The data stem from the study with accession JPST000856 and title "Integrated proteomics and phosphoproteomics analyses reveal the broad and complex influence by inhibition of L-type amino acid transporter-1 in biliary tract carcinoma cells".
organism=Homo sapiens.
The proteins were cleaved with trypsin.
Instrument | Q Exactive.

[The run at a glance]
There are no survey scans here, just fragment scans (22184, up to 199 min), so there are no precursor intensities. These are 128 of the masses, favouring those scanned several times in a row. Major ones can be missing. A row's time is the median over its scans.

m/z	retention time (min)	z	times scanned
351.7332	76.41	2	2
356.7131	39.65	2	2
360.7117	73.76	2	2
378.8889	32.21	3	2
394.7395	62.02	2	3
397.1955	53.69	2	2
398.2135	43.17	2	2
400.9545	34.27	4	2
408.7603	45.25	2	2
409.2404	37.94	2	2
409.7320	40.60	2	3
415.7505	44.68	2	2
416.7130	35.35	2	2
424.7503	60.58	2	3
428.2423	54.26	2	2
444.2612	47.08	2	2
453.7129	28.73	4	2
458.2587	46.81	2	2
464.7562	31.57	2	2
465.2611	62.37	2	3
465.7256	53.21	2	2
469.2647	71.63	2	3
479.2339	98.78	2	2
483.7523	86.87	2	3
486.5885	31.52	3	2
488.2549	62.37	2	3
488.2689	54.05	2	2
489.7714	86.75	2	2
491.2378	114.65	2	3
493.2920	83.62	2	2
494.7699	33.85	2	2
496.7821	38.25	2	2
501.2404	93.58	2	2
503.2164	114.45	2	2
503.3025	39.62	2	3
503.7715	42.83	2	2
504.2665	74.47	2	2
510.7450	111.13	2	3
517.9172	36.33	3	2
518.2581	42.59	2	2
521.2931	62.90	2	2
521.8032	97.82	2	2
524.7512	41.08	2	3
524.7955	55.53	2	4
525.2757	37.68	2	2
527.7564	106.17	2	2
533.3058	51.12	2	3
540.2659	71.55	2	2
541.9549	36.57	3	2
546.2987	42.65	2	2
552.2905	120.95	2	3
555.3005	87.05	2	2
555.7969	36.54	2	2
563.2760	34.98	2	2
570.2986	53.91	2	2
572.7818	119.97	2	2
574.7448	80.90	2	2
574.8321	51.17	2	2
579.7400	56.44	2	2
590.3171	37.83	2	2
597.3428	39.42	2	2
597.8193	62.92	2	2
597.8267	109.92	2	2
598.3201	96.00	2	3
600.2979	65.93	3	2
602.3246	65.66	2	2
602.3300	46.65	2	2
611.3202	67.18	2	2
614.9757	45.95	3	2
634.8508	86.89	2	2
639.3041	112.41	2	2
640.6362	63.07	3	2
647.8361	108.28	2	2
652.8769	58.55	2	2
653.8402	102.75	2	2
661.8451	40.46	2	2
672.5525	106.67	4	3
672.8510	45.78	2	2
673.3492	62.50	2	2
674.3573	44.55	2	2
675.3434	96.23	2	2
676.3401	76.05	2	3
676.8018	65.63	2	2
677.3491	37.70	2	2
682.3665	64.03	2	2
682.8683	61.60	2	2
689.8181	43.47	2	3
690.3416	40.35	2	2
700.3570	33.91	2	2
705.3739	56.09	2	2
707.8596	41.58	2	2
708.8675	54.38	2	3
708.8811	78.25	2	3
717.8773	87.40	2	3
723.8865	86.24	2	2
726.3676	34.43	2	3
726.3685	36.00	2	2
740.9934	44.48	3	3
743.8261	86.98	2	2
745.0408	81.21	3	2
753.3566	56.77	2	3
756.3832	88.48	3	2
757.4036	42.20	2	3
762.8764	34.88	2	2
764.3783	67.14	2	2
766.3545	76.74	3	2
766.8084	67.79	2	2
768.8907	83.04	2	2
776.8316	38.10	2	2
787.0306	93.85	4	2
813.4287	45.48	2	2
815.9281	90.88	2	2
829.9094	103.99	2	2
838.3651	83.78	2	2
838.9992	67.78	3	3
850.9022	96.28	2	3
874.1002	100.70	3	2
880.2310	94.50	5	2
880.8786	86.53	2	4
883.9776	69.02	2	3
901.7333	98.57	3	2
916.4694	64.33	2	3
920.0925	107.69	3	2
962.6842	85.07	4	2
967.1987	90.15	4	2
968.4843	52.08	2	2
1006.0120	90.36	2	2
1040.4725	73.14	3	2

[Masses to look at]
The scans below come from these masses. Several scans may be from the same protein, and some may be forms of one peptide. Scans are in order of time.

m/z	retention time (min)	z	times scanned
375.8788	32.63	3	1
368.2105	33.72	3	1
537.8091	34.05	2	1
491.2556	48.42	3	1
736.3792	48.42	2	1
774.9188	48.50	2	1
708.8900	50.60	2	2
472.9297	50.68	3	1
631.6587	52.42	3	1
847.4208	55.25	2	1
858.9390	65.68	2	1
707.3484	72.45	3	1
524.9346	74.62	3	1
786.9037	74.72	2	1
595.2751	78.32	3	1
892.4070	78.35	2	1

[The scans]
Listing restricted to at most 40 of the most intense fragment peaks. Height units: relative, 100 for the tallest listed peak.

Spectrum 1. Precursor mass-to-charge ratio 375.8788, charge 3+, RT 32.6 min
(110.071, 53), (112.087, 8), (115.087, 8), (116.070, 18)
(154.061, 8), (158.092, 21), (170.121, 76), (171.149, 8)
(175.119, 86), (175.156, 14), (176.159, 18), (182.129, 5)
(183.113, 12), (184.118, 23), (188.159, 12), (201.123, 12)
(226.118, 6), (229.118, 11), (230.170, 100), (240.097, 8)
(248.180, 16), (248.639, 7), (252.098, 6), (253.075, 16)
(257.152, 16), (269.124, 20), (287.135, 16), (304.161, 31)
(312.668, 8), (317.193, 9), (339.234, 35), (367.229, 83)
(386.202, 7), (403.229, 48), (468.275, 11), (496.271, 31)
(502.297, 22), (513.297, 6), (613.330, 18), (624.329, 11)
Matches:
- [TMT6plex]-HEQVVER (0.99)
From: Kinetochore protein Spc24 (SPC24, Q8NBT2)
What each peak is:
(110.071, 53) (immonium H), (112.087, 8) (immonium R-NH3), (115.087, 8) (none), (116.070, 18) (none)
(154.061, 8) (none), (158.092, 21) (y1-NH3+), (170.121, 76) (none), (171.149, 8) (none)
(175.119, 86) (y1+), (175.156, 14) (none), (176.159, 18) (none), (182.129, 5) (none)
(183.113, 12) (none), (184.118, 23) (b1++), (188.159, 12) (none), (201.123, 12) (internal VE-CO)
(226.118, 6) (none), (229.118, 11) (internal VE), (230.170, 100) (intact tag), (240.097, 8) (none)
(248.180, 16) (none), (248.639, 7) (b2++), (252.098, 6) (none), (253.075, 16) (none)
(257.152, 16) (none), (269.124, 20) (none), (287.135, 16) (y2-NH3+), (304.161, 31) (y2+)
(312.668, 8) (b3++), (317.193, 9) (none), (339.234, 35) (a1+), (367.229, 83) (b1+)
(386.202, 7) (y3-NH3+), (403.229, 48) (y3+), (468.275, 11) (a2+), (496.271, 31) (b2+)
(502.297, 22) (y4+), (513.297, 6) (none), (613.330, 18) (y5-NH3+), (624.329, 11) (b3+)

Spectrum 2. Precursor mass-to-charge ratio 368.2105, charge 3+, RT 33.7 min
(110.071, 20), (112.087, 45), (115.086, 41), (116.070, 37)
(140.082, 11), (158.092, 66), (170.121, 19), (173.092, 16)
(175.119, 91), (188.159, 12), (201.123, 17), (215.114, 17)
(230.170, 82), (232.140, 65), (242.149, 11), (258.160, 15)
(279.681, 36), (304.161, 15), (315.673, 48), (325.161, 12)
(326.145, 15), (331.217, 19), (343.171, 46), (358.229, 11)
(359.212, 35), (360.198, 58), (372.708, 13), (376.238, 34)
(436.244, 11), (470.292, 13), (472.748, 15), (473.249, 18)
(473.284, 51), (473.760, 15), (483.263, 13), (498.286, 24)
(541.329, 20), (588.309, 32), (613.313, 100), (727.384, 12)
Matches:
- [TMT6plex]-ERDLQGR (0.99)
From: Myosin-9 (MYH9, P35579) (or a close relative)
What each peak is:
(110.071, 20) (none), (112.087, 45) (immonium R-NH3), (115.086, 41) (none), (116.070, 37) (none)
(140.082, 11) (none), (158.092, 66) (y1-NH3+), (170.121, 19) (none), (173.092, 16) (none)
(175.119, 91) (y1+), (188.159, 12) (none), (201.123, 17) (none), (215.114, 17) (y2-NH3+)
(230.170, 82) (intact tag), (232.140, 65) (y2+), (242.149, 11) (internal LQ), (258.160, 15) (b2++)
(279.681, 36) (none), (304.161, 15) (none), (315.673, 48) (b3++), (325.161, 12) (none)
(326.145, 15) (none), (331.217, 19) (a1+), (343.171, 46) (y3-NH3+), (358.229, 11) (none)
(359.212, 35) (b1+), (360.198, 58) (y3+), (372.708, 13) (y6++), (376.238, 34) (none)
(436.244, 11) (b5++), (470.292, 13) (none), (472.748, 15) (none), (473.249, 18) (none)
(473.284, 51) (y4+), (473.760, 15) (none), (483.263, 13) (none), (498.286, 24) (b2-NH3+)
(541.329, 20) (none), (588.309, 32) (y5+), (613.313, 100) (b3-NH3+), (727.384, 12) (y6-NH3+)

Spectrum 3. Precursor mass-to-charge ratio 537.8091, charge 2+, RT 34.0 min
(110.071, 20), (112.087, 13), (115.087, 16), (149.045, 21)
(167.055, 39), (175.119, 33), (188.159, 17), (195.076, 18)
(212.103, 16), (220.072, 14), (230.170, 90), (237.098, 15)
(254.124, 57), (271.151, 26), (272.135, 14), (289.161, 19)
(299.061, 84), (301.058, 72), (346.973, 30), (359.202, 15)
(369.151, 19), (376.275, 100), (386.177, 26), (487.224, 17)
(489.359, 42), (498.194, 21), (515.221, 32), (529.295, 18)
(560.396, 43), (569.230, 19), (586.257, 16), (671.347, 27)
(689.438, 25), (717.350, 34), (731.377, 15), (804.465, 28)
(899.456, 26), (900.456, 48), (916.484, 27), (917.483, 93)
Matches:
- NRDEAIK[TMT6plex] (0.99)
From: Myosin-9 (MYH9, P35579)
What each peak is:
(110.071, 20) (none), (112.087, 13) (immonium R-NH3), (115.087, 16) (none), (149.045, 21) (none)
(167.055, 39) (none), (175.119, 33) (none), (188.159, 17) (none), (195.076, 18) (none)
(212.103, 16) (none), (220.072, 14) (none), (230.170, 90) (intact tag), (237.098, 15) (none)
(254.124, 57) (b2-NH3+), (271.151, 26) (b2+), (272.135, 14) (none), (289.161, 19) (none)
(299.061, 84) (none), (301.058, 72) (none), (346.973, 30) (none), (359.202, 15) (none)
(369.151, 19) (b3-NH3+), (376.275, 100) (y1+), (386.177, 26) (b3+), (487.224, 17) (a4+)
(489.359, 42) (y2+), (498.194, 21) (b4-NH3+), (515.221, 32) (b4+), (529.295, 18) (parent-NH3++)
(560.396, 43) (y3+), (569.230, 19) (b5-NH3+), (586.257, 16) (b5+), (671.347, 27) (none)
(689.438, 25) (y4+), (717.350, 34) (none), (731.377, 15) (none), (804.465, 28) (y5+)
(899.456, 26) (none), (900.456, 48) (none), (916.484, 27) (none), (917.483, 93) (none)

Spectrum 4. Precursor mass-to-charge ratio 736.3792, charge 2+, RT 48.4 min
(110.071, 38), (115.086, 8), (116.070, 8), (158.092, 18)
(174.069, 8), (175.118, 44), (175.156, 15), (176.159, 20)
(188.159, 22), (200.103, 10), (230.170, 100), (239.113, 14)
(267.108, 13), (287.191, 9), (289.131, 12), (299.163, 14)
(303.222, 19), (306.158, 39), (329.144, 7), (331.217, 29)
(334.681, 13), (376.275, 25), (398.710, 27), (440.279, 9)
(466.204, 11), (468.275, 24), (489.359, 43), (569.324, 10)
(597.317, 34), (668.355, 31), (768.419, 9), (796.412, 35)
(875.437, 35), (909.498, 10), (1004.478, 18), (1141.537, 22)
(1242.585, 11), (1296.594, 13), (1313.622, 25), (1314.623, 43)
Matches:
- [TMT6plex]-THEAQIQEMR (0.99)
From: Myosin-9 (MYH9, P35579)
What each peak is:
(110.071, 38) (immonium H), (115.086, 8) (none), (116.070, 8) (none), (158.092, 18) (y1-NH3+)
(174.069, 8) (none), (175.118, 44) (y1+), (175.156, 15) (none), (176.159, 20) (none)
(188.159, 22) (none), (200.103, 10) (internal AQ), (230.170, 100) (intact tag), (239.113, 14) (internal HE-CO)
(267.108, 13) (internal HE), (287.191, 9) (none), (289.131, 12) (y2-NH3+), (299.163, 14) (none)
(303.222, 19) (a1+), (306.158, 39) (y2+), (329.144, 7) (internal EAQ), (331.217, 29) (b1+)
(334.681, 13) (none), (376.275, 25) (none), (398.710, 27) (b5++), (440.279, 9) (a2+)
(466.204, 11) (internal HEAQ), (468.275, 24) (b2+), (489.359, 43) (none), (569.324, 10) (a3+)
(597.317, 34) (b3+), (668.355, 31) (b4+), (768.419, 9) (a5+), (796.412, 35) (b5+)
(875.437, 35) (y7+), (909.498, 10) (b6+), (1004.478, 18) (y8+), (1141.537, 22) (y9+)
(1242.585, 11) (none), (1296.594, 13) (none), (1313.622, 25) (none), (1314.623, 43) (none)

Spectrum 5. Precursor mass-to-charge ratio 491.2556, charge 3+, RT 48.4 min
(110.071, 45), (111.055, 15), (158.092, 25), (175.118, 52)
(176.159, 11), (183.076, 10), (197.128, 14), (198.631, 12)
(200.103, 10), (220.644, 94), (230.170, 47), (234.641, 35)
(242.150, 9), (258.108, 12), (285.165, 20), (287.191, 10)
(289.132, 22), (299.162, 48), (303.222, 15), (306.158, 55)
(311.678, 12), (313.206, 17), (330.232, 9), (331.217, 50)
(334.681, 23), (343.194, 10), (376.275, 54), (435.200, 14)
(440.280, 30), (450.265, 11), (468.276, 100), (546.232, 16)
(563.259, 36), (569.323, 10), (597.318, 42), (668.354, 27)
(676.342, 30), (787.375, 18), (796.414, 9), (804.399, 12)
The same neutral mass as scan 4, in a different charge state and at about the same time. Recurring here: that scan's b1+, b2+, b3+, b4+, b5+, y1+ and y2+.
Matches:
- [TMT6plex]-THEAQIQEMR (0.99)
From: Myosin-9 (MYH9, P35579)
What each peak is:
(110.071, 45) (immonium H), (111.055, 15) (none), (158.092, 25) (y1-NH3+), (175.118, 52) (y1+)
(176.159, 11) (none), (183.076, 10) (none), (197.128, 14) (none), (198.631, 12) (none)
(200.103, 10) (internal AQ), (220.644, 94) (none), (230.170, 47) (intact tag), (234.641, 35) (b2++)
(242.150, 9) (internal QI), (258.108, 12) (internal QE), (285.165, 20) (none), (287.191, 10) (none)
(289.132, 22) (y2-NH3+), (299.162, 48) (b3++), (303.222, 15) (a1+), (306.158, 55) (y2+)
(311.678, 12) (none), (313.206, 17) (none), (330.232, 9) (none), (331.217, 50) (b1+)
(334.681, 23) (b4++), (343.194, 10) (none), (376.275, 54) (none), (435.200, 14) (y3+)
(440.280, 30) (a2+), (450.265, 11) (b2-H2O+), (468.276, 100) (b2+), (546.232, 16) (y4-NH3+)
(563.259, 36) (y4+), (569.323, 10) (a3+), (597.318, 42) (b3+), (668.354, 27) (b4+)
(676.342, 30) (y5+), (787.375, 18) (y6-NH3+), (796.414, 9) (b5+), (804.399, 12) (y6+)

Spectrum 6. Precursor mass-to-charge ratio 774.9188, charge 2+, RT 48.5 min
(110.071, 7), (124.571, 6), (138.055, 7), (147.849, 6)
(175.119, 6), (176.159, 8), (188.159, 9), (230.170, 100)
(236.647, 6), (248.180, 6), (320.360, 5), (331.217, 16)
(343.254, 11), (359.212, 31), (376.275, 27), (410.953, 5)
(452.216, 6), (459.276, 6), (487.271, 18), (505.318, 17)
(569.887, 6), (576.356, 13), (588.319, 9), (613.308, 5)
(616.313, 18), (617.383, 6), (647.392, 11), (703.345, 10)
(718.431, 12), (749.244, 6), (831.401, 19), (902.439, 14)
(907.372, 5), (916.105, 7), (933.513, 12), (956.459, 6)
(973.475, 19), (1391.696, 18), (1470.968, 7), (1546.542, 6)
Matches:
- [TMT6plex]-EQESQAAAEK[TMT6plex] (0.99)
From: Isoform 2 of Myomegalin (PDE4DIP, Q5VU43-2) (or a close relative)
What each peak is:
(110.071, 7) (none), (124.571, 6) (none), (138.055, 7) (none), (147.849, 6) (none)
(175.119, 6) (none), (176.159, 8) (none), (188.159, 9) (none), (230.170, 100) (intact tag)
(236.647, 6) (none), (248.180, 6) (none), (320.360, 5) (none), (331.217, 16) (a1+)
(343.254, 11) (none), (359.212, 31) (b1+), (376.275, 27) (y1+), (410.953, 5) (none)
(452.216, 6) (none), (459.276, 6) (a2+), (487.271, 18) (b2+), (505.318, 17) (y2+)
(569.887, 6) (none), (576.356, 13) (y3+), (588.319, 9) (a3+), (613.308, 5) (none)
(616.313, 18) (b3+), (617.383, 6) (none), (647.392, 11) (y4+), (703.345, 10) (b4+)
(718.431, 12) (y5+), (749.244, 6) (none), (831.401, 19) (b5+), (902.439, 14) (b6+)
(907.372, 5) (none), (916.105, 7) (none), (933.513, 12) (y7+), (956.459, 6) (b7-NH3+)
(973.475, 19) (b7+), (1391.696, 18) (none), (1470.968, 7) (none), (1546.542, 6) (none)

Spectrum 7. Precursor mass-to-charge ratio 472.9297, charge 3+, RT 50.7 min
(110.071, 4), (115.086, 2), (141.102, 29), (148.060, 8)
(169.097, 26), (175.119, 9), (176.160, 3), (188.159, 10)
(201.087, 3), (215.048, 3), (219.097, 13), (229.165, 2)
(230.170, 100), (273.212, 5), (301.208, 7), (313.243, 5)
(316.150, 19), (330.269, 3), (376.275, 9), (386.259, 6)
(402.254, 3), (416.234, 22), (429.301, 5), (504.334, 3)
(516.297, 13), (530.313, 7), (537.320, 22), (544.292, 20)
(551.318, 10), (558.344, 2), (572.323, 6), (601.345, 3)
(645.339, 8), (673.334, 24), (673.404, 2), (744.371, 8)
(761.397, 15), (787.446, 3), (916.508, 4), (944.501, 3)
Matches:
- [TMT6plex]-ADGAEAK[TMT6plex]PAE (0.99)
From: Myosin-9 (MYH9, P35579)
What each peak is:
(110.071, 4) (none), (115.086, 2) (none), (141.102, 29) (none), (148.060, 8) (y1+)
(169.097, 26) (none), (175.119, 9) (none), (176.160, 3) (none), (188.159, 10) (none)
(201.087, 3) (y2-H2O+), (215.048, 3) (none), (219.097, 13) (y2+), (229.165, 2) (none)
(230.170, 100) (intact tag), (273.212, 5) (a1+), (301.208, 7) (b1+), (313.243, 5) (none)
(316.150, 19) (y3+), (330.269, 3) (none), (376.275, 9) (none), (386.259, 6) (none)
(402.254, 3) (none), (416.234, 22) (b2+), (429.301, 5) (none), (504.334, 3) (none)
(516.297, 13) (a4+), (530.313, 7) (none), (537.320, 22) (none), (544.292, 20) (b4+)
(551.318, 10) (b7++), (558.344, 2) (internal EAK[TMT6plex]), (572.323, 6) (none), (601.345, 3) (none)
(645.339, 8) (a5+), (673.334, 24) (b5+), (673.404, 2) (y4+), (744.371, 8) (b6+)
(761.397, 15) (none), (787.446, 3) (none), (916.508, 4) (none), (944.501, 3) (none)

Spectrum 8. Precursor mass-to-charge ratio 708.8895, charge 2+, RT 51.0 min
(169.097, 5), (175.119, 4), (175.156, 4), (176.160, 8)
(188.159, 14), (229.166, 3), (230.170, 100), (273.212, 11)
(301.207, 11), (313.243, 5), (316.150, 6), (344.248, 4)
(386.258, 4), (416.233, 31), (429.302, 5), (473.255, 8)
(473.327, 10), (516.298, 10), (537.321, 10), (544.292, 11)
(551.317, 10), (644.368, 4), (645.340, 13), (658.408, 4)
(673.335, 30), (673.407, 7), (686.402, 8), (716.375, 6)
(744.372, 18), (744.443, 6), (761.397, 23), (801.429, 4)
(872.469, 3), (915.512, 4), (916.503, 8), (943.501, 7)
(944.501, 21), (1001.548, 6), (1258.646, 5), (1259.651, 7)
The same neutral mass as scan 7, in a different charge state and at about the same time. Shared peaks include scan 7's b1+, b2+, b4+, b5+, b6+, b7++, y3+ and y4+.
Matches:
- [TMT6plex]-ADGAEAK[TMT6plex]PAE (0.99)
From: Myosin-9 (MYH9, P35579)
What each peak is:
(169.097, 5) (none), (175.119, 4) (none), (175.156, 4) (none), (176.160, 8) (none)
(188.159, 14) (none), (229.166, 3) (none), (230.170, 100) (intact tag), (273.212, 11) (a1+)
(301.207, 11) (b1+), (313.243, 5) (none), (316.150, 6) (y3+), (344.248, 4) (none)
(386.258, 4) (none), (416.233, 31) (b2+), (429.302, 5) (none), (473.255, 8) (b3+)
(473.327, 10) (none), (516.298, 10) (a4+), (537.321, 10) (none), (544.292, 11) (b4+)
(551.317, 10) (b7++), (644.368, 4) (none), (645.340, 13) (a5+), (658.408, 4) (none)
(673.335, 30) (b5+), (673.407, 7) (y4+), (686.402, 8) (none), (716.375, 6) (a6+)
(744.372, 18) (b6+), (744.443, 6) (y5+), (761.397, 23) (none), (801.429, 4) (none)
(872.469, 3) (none), (915.512, 4) (none), (916.503, 8) (none), (943.501, 7) (none)
(944.501, 21) (none), (1001.548, 6) (y8+), (1258.646, 5) (none), (1259.651, 7) (none)

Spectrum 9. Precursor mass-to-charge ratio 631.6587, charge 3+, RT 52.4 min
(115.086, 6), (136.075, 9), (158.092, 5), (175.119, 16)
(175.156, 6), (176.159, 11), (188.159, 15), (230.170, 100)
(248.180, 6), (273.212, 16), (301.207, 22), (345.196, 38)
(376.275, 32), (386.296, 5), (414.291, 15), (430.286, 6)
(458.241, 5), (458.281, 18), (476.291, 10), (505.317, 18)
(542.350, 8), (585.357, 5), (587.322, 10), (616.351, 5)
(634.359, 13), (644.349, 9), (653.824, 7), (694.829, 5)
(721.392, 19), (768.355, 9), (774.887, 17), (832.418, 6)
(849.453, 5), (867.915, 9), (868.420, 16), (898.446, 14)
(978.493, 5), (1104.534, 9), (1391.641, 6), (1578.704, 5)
Matches:
- [TMT6plex]-DLQ[Deamidated]GRDEQSEEK[TMT6plex] (0.99)
From: Myosin-9 (MYH9, P35579)
What each peak is:
(115.086, 6) (none), (136.075, 9) (none), (158.092, 5) (none), (175.119, 16) (none)
(175.156, 6) (none), (176.159, 11) (none), (188.159, 15) (none), (230.170, 100) (intact tag)
(248.180, 6) (none), (273.212, 16) (none), (301.207, 22) (none), (345.196, 38) (b1+)
(376.275, 32) (y1+), (386.296, 5) (none), (414.291, 15) (none), (430.286, 6) (a2+)
(458.241, 5) (b6++), (458.281, 18) (b2+), (476.291, 10) (none), (505.317, 18) (y2+)
(542.350, 8) (none), (585.357, 5) (none), (587.322, 10) (b3+), (616.351, 5) (y3-H2O+)
(634.359, 13) (y3+), (644.349, 9) (b4+), (653.824, 7) (y9++), (694.829, 5) (b10++)
(721.392, 19) (y4+), (768.355, 9) (none), (774.887, 17) (y11++), (832.418, 6) (y5-NH3+)
(849.453, 5) (y5+), (867.915, 9) (none), (868.420, 16) (none), (898.446, 14) (b6-NH3+)
(978.493, 5) (y6+), (1104.534, 9) (none), (1391.641, 6) (none), (1578.704, 5) (none)

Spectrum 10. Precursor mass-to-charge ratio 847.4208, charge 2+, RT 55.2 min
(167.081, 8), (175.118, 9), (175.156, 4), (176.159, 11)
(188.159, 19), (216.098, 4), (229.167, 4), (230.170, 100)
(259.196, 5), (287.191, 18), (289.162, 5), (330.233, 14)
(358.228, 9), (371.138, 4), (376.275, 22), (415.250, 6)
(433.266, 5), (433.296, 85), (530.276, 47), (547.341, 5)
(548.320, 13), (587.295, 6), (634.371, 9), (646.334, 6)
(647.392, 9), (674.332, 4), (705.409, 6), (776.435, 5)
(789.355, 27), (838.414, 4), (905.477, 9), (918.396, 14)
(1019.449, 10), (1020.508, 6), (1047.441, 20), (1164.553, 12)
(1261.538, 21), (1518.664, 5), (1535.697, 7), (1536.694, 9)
Matches:
- [TMT6plex]-GAGDGSDEEVDGK[TMT6plex] (0.99)
From: Myosin-9 (MYH9, P35579)
What each peak is:
(167.081, 8) (none), (175.118, 9) (none), (175.156, 4) (none), (176.159, 11) (none)
(188.159, 19) (none), (216.098, 4) (none), (229.167, 4) (none), (230.170, 100) (intact tag)
(259.196, 5) (a1+), (287.191, 18) (b1+), (289.162, 5) (none), (330.233, 14) (a2+)
(358.228, 9) (b2+), (371.138, 4) (none), (376.275, 22) (y1+), (415.250, 6) (b3+)
(433.266, 5) (none), (433.296, 85) (y2+), (530.276, 47) (b4+), (547.341, 5) (none)
(548.320, 13) (y3+), (587.295, 6) (b5+), (634.371, 9) (none), (646.334, 6) (a6+)
(647.392, 9) (y4+), (674.332, 4) (b6+), (705.409, 6) (none), (776.435, 5) (y5+)
(789.355, 27) (b7+), (838.414, 4) (parent-H2O++), (905.477, 9) (y6+), (918.396, 14) (b8+)
(1019.449, 10) (a9+), (1020.508, 6) (y7+), (1047.441, 20) (b9+), (1164.553, 12) (y9+)
(1261.538, 21) (b11+), (1518.664, 5) (none), (1535.697, 7) (none), (1536.694, 9) (none)

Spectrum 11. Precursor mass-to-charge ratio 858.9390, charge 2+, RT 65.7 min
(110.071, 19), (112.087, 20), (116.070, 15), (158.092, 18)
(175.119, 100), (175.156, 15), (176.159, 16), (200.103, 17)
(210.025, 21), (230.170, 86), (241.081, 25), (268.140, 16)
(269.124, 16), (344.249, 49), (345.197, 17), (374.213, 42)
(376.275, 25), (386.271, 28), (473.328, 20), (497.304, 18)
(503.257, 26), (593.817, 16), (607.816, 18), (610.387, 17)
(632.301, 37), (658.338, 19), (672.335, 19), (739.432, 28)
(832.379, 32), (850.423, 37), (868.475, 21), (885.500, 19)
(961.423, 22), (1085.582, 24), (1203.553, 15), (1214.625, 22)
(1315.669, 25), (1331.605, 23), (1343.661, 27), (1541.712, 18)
Matches:
- [TMT6plex]-RQLEEAEEEAQR (0.99)
From: Myosin-9 (MYH9, P35579)
What each peak is:
(110.071, 19) (none), (112.087, 20) (immonium R-NH3), (116.070, 15) (none), (158.092, 18) (y1-NH3+)
(175.119, 100) (y1+), (175.156, 15) (none), (176.159, 16) (none), (200.103, 17) (internal AQ)
(210.025, 21) (none), (230.170, 86) (intact tag), (241.081, 25) (none), (268.140, 16) (none)
(269.124, 16) (none), (344.249, 49) (none), (345.197, 17) (none), (374.213, 42) (y3+)
(376.275, 25) (none), (386.271, 28) (b1+), (473.328, 20) (none), (497.304, 18) (b2-NH3+)
(503.257, 26) (y4+), (593.817, 16) (none), (607.816, 18) (b8++), (610.387, 17) (b3-NH3+)
(632.301, 37) (y5+), (658.338, 19) (none), (672.335, 19) (b9++), (739.432, 28) (b4-NH3+)
(832.379, 32) (y7+), (850.423, 37) (parent-NH3++), (868.475, 21) (b5-NH3+), (885.500, 19) (b5+)
(961.423, 22) (y8+), (1085.582, 24) (b7+), (1203.553, 15) (y10+), (1214.625, 22) (b8+)
(1315.669, 25) (a9+), (1331.605, 23) (y11+), (1343.661, 27) (b9+), (1541.712, 18) (none)

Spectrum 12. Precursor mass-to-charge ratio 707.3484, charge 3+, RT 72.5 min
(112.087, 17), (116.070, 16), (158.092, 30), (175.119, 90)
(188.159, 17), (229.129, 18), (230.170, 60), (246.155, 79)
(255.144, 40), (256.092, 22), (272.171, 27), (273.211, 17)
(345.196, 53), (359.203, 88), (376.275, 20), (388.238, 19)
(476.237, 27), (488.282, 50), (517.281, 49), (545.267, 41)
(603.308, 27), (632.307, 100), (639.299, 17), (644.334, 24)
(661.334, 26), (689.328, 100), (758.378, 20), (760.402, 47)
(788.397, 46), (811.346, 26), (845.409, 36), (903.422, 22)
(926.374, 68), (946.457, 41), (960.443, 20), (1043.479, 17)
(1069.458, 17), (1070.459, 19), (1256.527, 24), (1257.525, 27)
Matches:
- [TMT6plex]-GTEN[Deamidated]GVN[Deamidated]GTLTSNVADSPR (0.99)
From: Translocating chain-associated membrane protein 1 (TRAM1, Q15629)
What each peak is:
(112.087, 17) (immonium R-NH3), (116.070, 16) (none), (158.092, 30) (y1-NH3+), (175.119, 90) (y1+)
(188.159, 17) (none), (229.129, 18) (none), (230.170, 60) (intact tag), (246.155, 79) (none)
(255.144, 40) (y2-NH3+), (256.092, 22) (none), (272.171, 27) (y2+), (273.211, 17) (none)
(345.196, 53) (none), (359.203, 88) (y3+), (376.275, 20) (none), (388.238, 19) (b2+)
(476.237, 27) (none), (488.282, 50) (none), (517.281, 49) (b3+), (545.267, 41) (y5+)
(603.308, 27) (none), (632.307, 100) (b4+), (639.299, 17) (none), (644.334, 24) (y6+)
(661.334, 26) (a5+), (689.328, 100) (b5+), (758.378, 20) (y7+), (760.402, 47) (a6+)
(788.397, 46) (b6+), (811.346, 26) (none), (845.409, 36) (y8+), (903.422, 22) (b7+)
(926.374, 68) (none), (946.457, 41) (y9+), (960.443, 20) (b8+), (1043.479, 17) (b9-H2O+)
(1069.458, 17) (none), (1070.459, 19) (none), (1256.527, 24) (none), (1257.525, 27) (none)

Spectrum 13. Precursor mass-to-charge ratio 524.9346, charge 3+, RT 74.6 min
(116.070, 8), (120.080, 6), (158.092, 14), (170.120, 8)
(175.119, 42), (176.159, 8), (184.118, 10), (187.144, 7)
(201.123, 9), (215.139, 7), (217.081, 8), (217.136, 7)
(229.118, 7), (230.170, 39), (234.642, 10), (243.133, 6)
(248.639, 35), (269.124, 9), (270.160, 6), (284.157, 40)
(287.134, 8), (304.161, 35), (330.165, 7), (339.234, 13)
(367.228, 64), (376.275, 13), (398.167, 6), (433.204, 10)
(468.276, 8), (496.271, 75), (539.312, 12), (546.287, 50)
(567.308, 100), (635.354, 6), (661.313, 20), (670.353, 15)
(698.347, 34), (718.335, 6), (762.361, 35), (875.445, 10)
Matches:
- [TMT6plex]-HEAMITDLEER (0.99)
From: Myosin-9 (MYH9, P35579)
What each peak is:
(116.070, 8) (none), (120.080, 6) (none), (158.092, 14) (y1-NH3+), (170.120, 8) (none)
(175.119, 42) (y1+), (176.159, 8) (none), (184.118, 10) (b1++), (187.144, 7) (internal IT-CO)
(201.123, 9) (internal DL-CO), (215.139, 7) (internal IT), (217.081, 8) (internal TD), (217.136, 7) (none)
(229.118, 7) (internal DL), (230.170, 39) (intact tag), (234.642, 10) (none), (243.133, 6) (internal LE)
(248.639, 35) (b2++), (269.124, 9) (none), (270.160, 6) (none), (284.157, 40) (b3++)
(287.134, 8) (y2-NH3+), (304.161, 35) (y2+), (330.165, 7) (internal ITD), (339.234, 13) (a1+)
(367.228, 64) (b1+), (376.275, 13) (none), (398.167, 6) (none), (433.204, 10) (y3+)
(468.276, 8) (a2+), (496.271, 75) (b2+), (539.312, 12) (a3+), (546.287, 50) (y4+)
(567.308, 100) (b3+), (635.354, 6) (none), (661.313, 20) (y5+), (670.353, 15) (a4+)
(698.347, 34) (b4+), (718.335, 6) (none), (762.361, 35) (y6+), (875.445, 10) (y7+)

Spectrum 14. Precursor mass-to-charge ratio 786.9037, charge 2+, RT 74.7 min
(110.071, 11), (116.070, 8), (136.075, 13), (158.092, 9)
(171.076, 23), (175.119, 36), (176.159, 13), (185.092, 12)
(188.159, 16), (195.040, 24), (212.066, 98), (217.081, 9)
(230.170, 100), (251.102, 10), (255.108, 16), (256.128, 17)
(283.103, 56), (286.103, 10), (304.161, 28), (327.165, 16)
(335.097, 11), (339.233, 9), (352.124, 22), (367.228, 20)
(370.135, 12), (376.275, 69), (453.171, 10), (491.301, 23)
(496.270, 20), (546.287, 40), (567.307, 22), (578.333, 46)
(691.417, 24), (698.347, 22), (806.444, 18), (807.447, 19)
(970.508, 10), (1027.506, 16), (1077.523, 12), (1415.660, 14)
Same neutral mass as scan 13, in a different charge state and at about the same time. The peaks in common include that scan's b1+, b2+, b3+, b4+, y1+, y2+ and y4+.
Matches:
- [TMT6plex]-HEAMITDLEER (0.90)
From: Myosin-9 (MYH9, P35579)
What each peak is:
(110.071, 11) (immonium H), (116.070, 8) (none), (136.075, 13) (none), (158.092, 9) (y1-NH3+)
(171.076, 23) (none), (175.119, 36) (y1+), (176.159, 13) (none), (185.092, 12) (none)
(188.159, 16) (none), (195.040, 24) (none), (212.066, 98) (none), (217.081, 9) (none)
(230.170, 100) (intact tag), (251.102, 10) (none), (255.108, 16) (none), (256.128, 17) (none)
(283.103, 56) (none), (286.103, 10) (none), (304.161, 28) (y2+), (327.165, 16) (none)
(335.097, 11) (none), (339.233, 9) (a1+), (352.124, 22) (none), (367.228, 20) (b1+)
(370.135, 12) (none), (376.275, 69) (none), (453.171, 10) (none), (491.301, 23) (none)
(496.270, 20) (b2+), (546.287, 40) (y4+), (567.307, 22) (b3+), (578.333, 46) (none)
(691.417, 24) (none), (698.347, 22) (b4+), (806.444, 18) (none), (807.447, 19) (none)
(970.508, 10) (none), (1027.506, 16) (b7+), (1077.523, 12) (y9+), (1415.660, 14) (none)

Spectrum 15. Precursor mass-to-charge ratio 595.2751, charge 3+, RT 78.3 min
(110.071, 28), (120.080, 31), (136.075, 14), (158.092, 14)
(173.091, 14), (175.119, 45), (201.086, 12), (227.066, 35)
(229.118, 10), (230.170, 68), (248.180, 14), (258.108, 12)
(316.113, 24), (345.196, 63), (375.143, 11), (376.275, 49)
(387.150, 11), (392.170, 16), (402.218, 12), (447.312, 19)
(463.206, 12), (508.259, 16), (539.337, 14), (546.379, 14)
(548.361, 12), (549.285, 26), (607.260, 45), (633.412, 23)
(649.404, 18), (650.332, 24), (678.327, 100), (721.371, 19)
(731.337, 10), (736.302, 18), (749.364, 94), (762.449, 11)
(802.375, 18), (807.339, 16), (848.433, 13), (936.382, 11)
Matches:
- [TMT6plex]-N[Deamidated]GFEAVEAEGSAGC[Carbamidomethyl]R (0.99)
From: rRNA N(6)-adenosine-methyltransferase ZCCHC4 (ZCCHC4, Q9H5U6)
What each peak is:
(110.071, 28) (none), (120.080, 31) (immonium F), (136.075, 14) (none), (158.092, 14) (y1-NH3+)
(173.091, 14) (internal EA-CO), (175.119, 45) (y1+), (201.086, 12) (internal EA), (227.066, 35) (none)
(229.118, 10) (internal VE), (230.170, 68) (intact tag), (248.180, 14) (none), (258.108, 12) (internal AEG)
(316.113, 24) (none), (345.196, 63) (b1+), (375.143, 11) (y3-NH3+), (376.275, 49) (none)
(387.150, 11) (internal EAEG), (392.170, 16) (y3+), (402.218, 12) (b2+), (447.312, 19) (none)
(463.206, 12) (y4+), (508.259, 16) (none), (539.337, 14) (none), (546.379, 14) (none)
(548.361, 12) (none), (549.285, 26) (b3+), (607.260, 45) (y6+), (633.412, 23) (none)
(649.404, 18) (none), (650.332, 24) (a4+), (678.327, 100) (b4+), (721.371, 19) (a5+)
(731.337, 10) (none), (736.302, 18) (y7+), (749.364, 94) (b5+), (762.449, 11) (none)
(802.375, 18) (none), (807.339, 16) (y8+), (848.433, 13) (b6+), (936.382, 11) (y9+)

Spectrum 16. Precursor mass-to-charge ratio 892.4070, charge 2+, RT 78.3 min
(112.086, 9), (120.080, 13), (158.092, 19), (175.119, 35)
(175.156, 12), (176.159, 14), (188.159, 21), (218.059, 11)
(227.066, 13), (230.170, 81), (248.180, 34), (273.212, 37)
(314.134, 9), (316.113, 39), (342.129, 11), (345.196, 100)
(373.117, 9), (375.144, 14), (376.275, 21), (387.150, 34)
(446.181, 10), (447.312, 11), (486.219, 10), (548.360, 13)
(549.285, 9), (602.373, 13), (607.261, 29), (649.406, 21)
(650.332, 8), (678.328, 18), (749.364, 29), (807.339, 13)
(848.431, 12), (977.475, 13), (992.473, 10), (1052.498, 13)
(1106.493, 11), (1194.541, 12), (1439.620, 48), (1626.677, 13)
The same neutral mass as scan 15, in a different charge state and at about the same time. Recurring here: scan 15's b1+, b3+, b4+, b5+, b6+, y1+, y6+ and y8+.
Matches:
- [TMT6plex]-N[Deamidated]GFEAVEAEGSAGC[Carbamidomethyl]R (0.99)
From: rRNA N(6)-adenosine-methyltransferase ZCCHC4 (ZCCHC4, Q9H5U6)
What each peak is:
(112.086, 9) (immonium R-NH3), (120.080, 13) (immonium F), (158.092, 19) (y1-NH3+), (175.119, 35) (y1+)
(175.156, 12) (none), (176.159, 14) (none), (188.159, 21) (none), (218.059, 11) (internal GC[Carbamidomethyl])
(227.066, 13) (none), (230.170, 81) (intact tag), (248.180, 34) (none), (273.212, 37) (none)
(314.134, 9) (none), (316.113, 39) (none), (342.129, 11) (none), (345.196, 100) (b1+)
(373.117, 9) (none), (375.144, 14) (y3-NH3+), (376.275, 21) (none), (387.150, 34) (internal EAEG)
(446.181, 10) (y4-NH3+), (447.312, 11) (none), (486.219, 10) (none), (548.360, 13) (none)
(549.285, 9) (b3+), (602.373, 13) (none), (607.261, 29) (y6+), (649.406, 21) (none)
(650.332, 8) (a4+), (678.328, 18) (b4+), (749.364, 29) (b5+), (807.339, 13) (y8+)
(848.431, 12) (b6+), (977.475, 13) (b7+), (992.473, 10) (none), (1052.498, 13) (none)
(1106.493, 11) (y11+), (1194.541, 12) (none), (1439.620, 48) (y14+), (1626.677, 13) (none)

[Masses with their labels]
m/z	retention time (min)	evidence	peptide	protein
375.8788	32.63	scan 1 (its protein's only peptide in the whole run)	[TMT6plex]-HEQVVER	SPC24 (rests on one peptide)
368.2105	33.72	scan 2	[TMT6plex]-ERDLQGR	MYH9 (or a close relative)
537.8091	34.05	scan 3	NRDEAIK[TMT6plex]	MYH9
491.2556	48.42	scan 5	[TMT6plex]-THEAQIQEMR	MYH9
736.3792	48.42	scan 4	[TMT6plex]-THEAQIQEMR	MYH9
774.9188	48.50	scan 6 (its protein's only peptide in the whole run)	[TMT6plex]-EQESQAAAEK[TMT6plex]	PDE4DIP (or a close relative) (rests on one peptide)
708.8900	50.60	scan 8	[TMT6plex]-ADGAEAK[TMT6plex]PAE	MYH9
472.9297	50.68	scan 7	[TMT6plex]-ADGAEAK[TMT6plex]PAE	MYH9
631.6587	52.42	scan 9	[TMT6plex]-DLQ[Deamidated]GRDEQSEEK[TMT6plex]	MYH9
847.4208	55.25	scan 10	[TMT6plex]-GAGDGSDEEVDGK[TMT6plex]	MYH9
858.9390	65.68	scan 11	[TMT6plex]-RQLEEAEEEAQR	MYH9
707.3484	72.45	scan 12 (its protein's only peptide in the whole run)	[TMT6plex]-GTEN[Deamidated]GVN[Deamidated]GTLTSNVADSPR	TRAM1 (rests on one peptide)
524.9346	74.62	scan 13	[TMT6plex]-HEAMITDLEER	MYH9
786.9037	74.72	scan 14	[TMT6plex]-HEAMITDLEER	MYH9
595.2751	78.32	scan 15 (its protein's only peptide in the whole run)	[TMT6plex]-N[Deamidated]GFEAVEAEGSAGC[Carbamidomethyl]R	ZCCHC4 (rests on one peptide)
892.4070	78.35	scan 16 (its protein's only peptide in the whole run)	[TMT6plex]-N[Deamidated]GFEAVEAEGSAGC[Carbamidomethyl]R	ZCCHC4 (rests on one peptide)

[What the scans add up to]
- Scans 2, 3, 4, 5, 7, 8, 9, 10, 11, 13 and 14: 8 peptides of Myosin-9 (MYH9, P35579). These scans cover residues 1025-1035, 1182-1191, 1570-1583, 1632-1638, 1877-1888 and 1938-1960 of its 1960 residues. 1 of the peptides could also come from a close relative.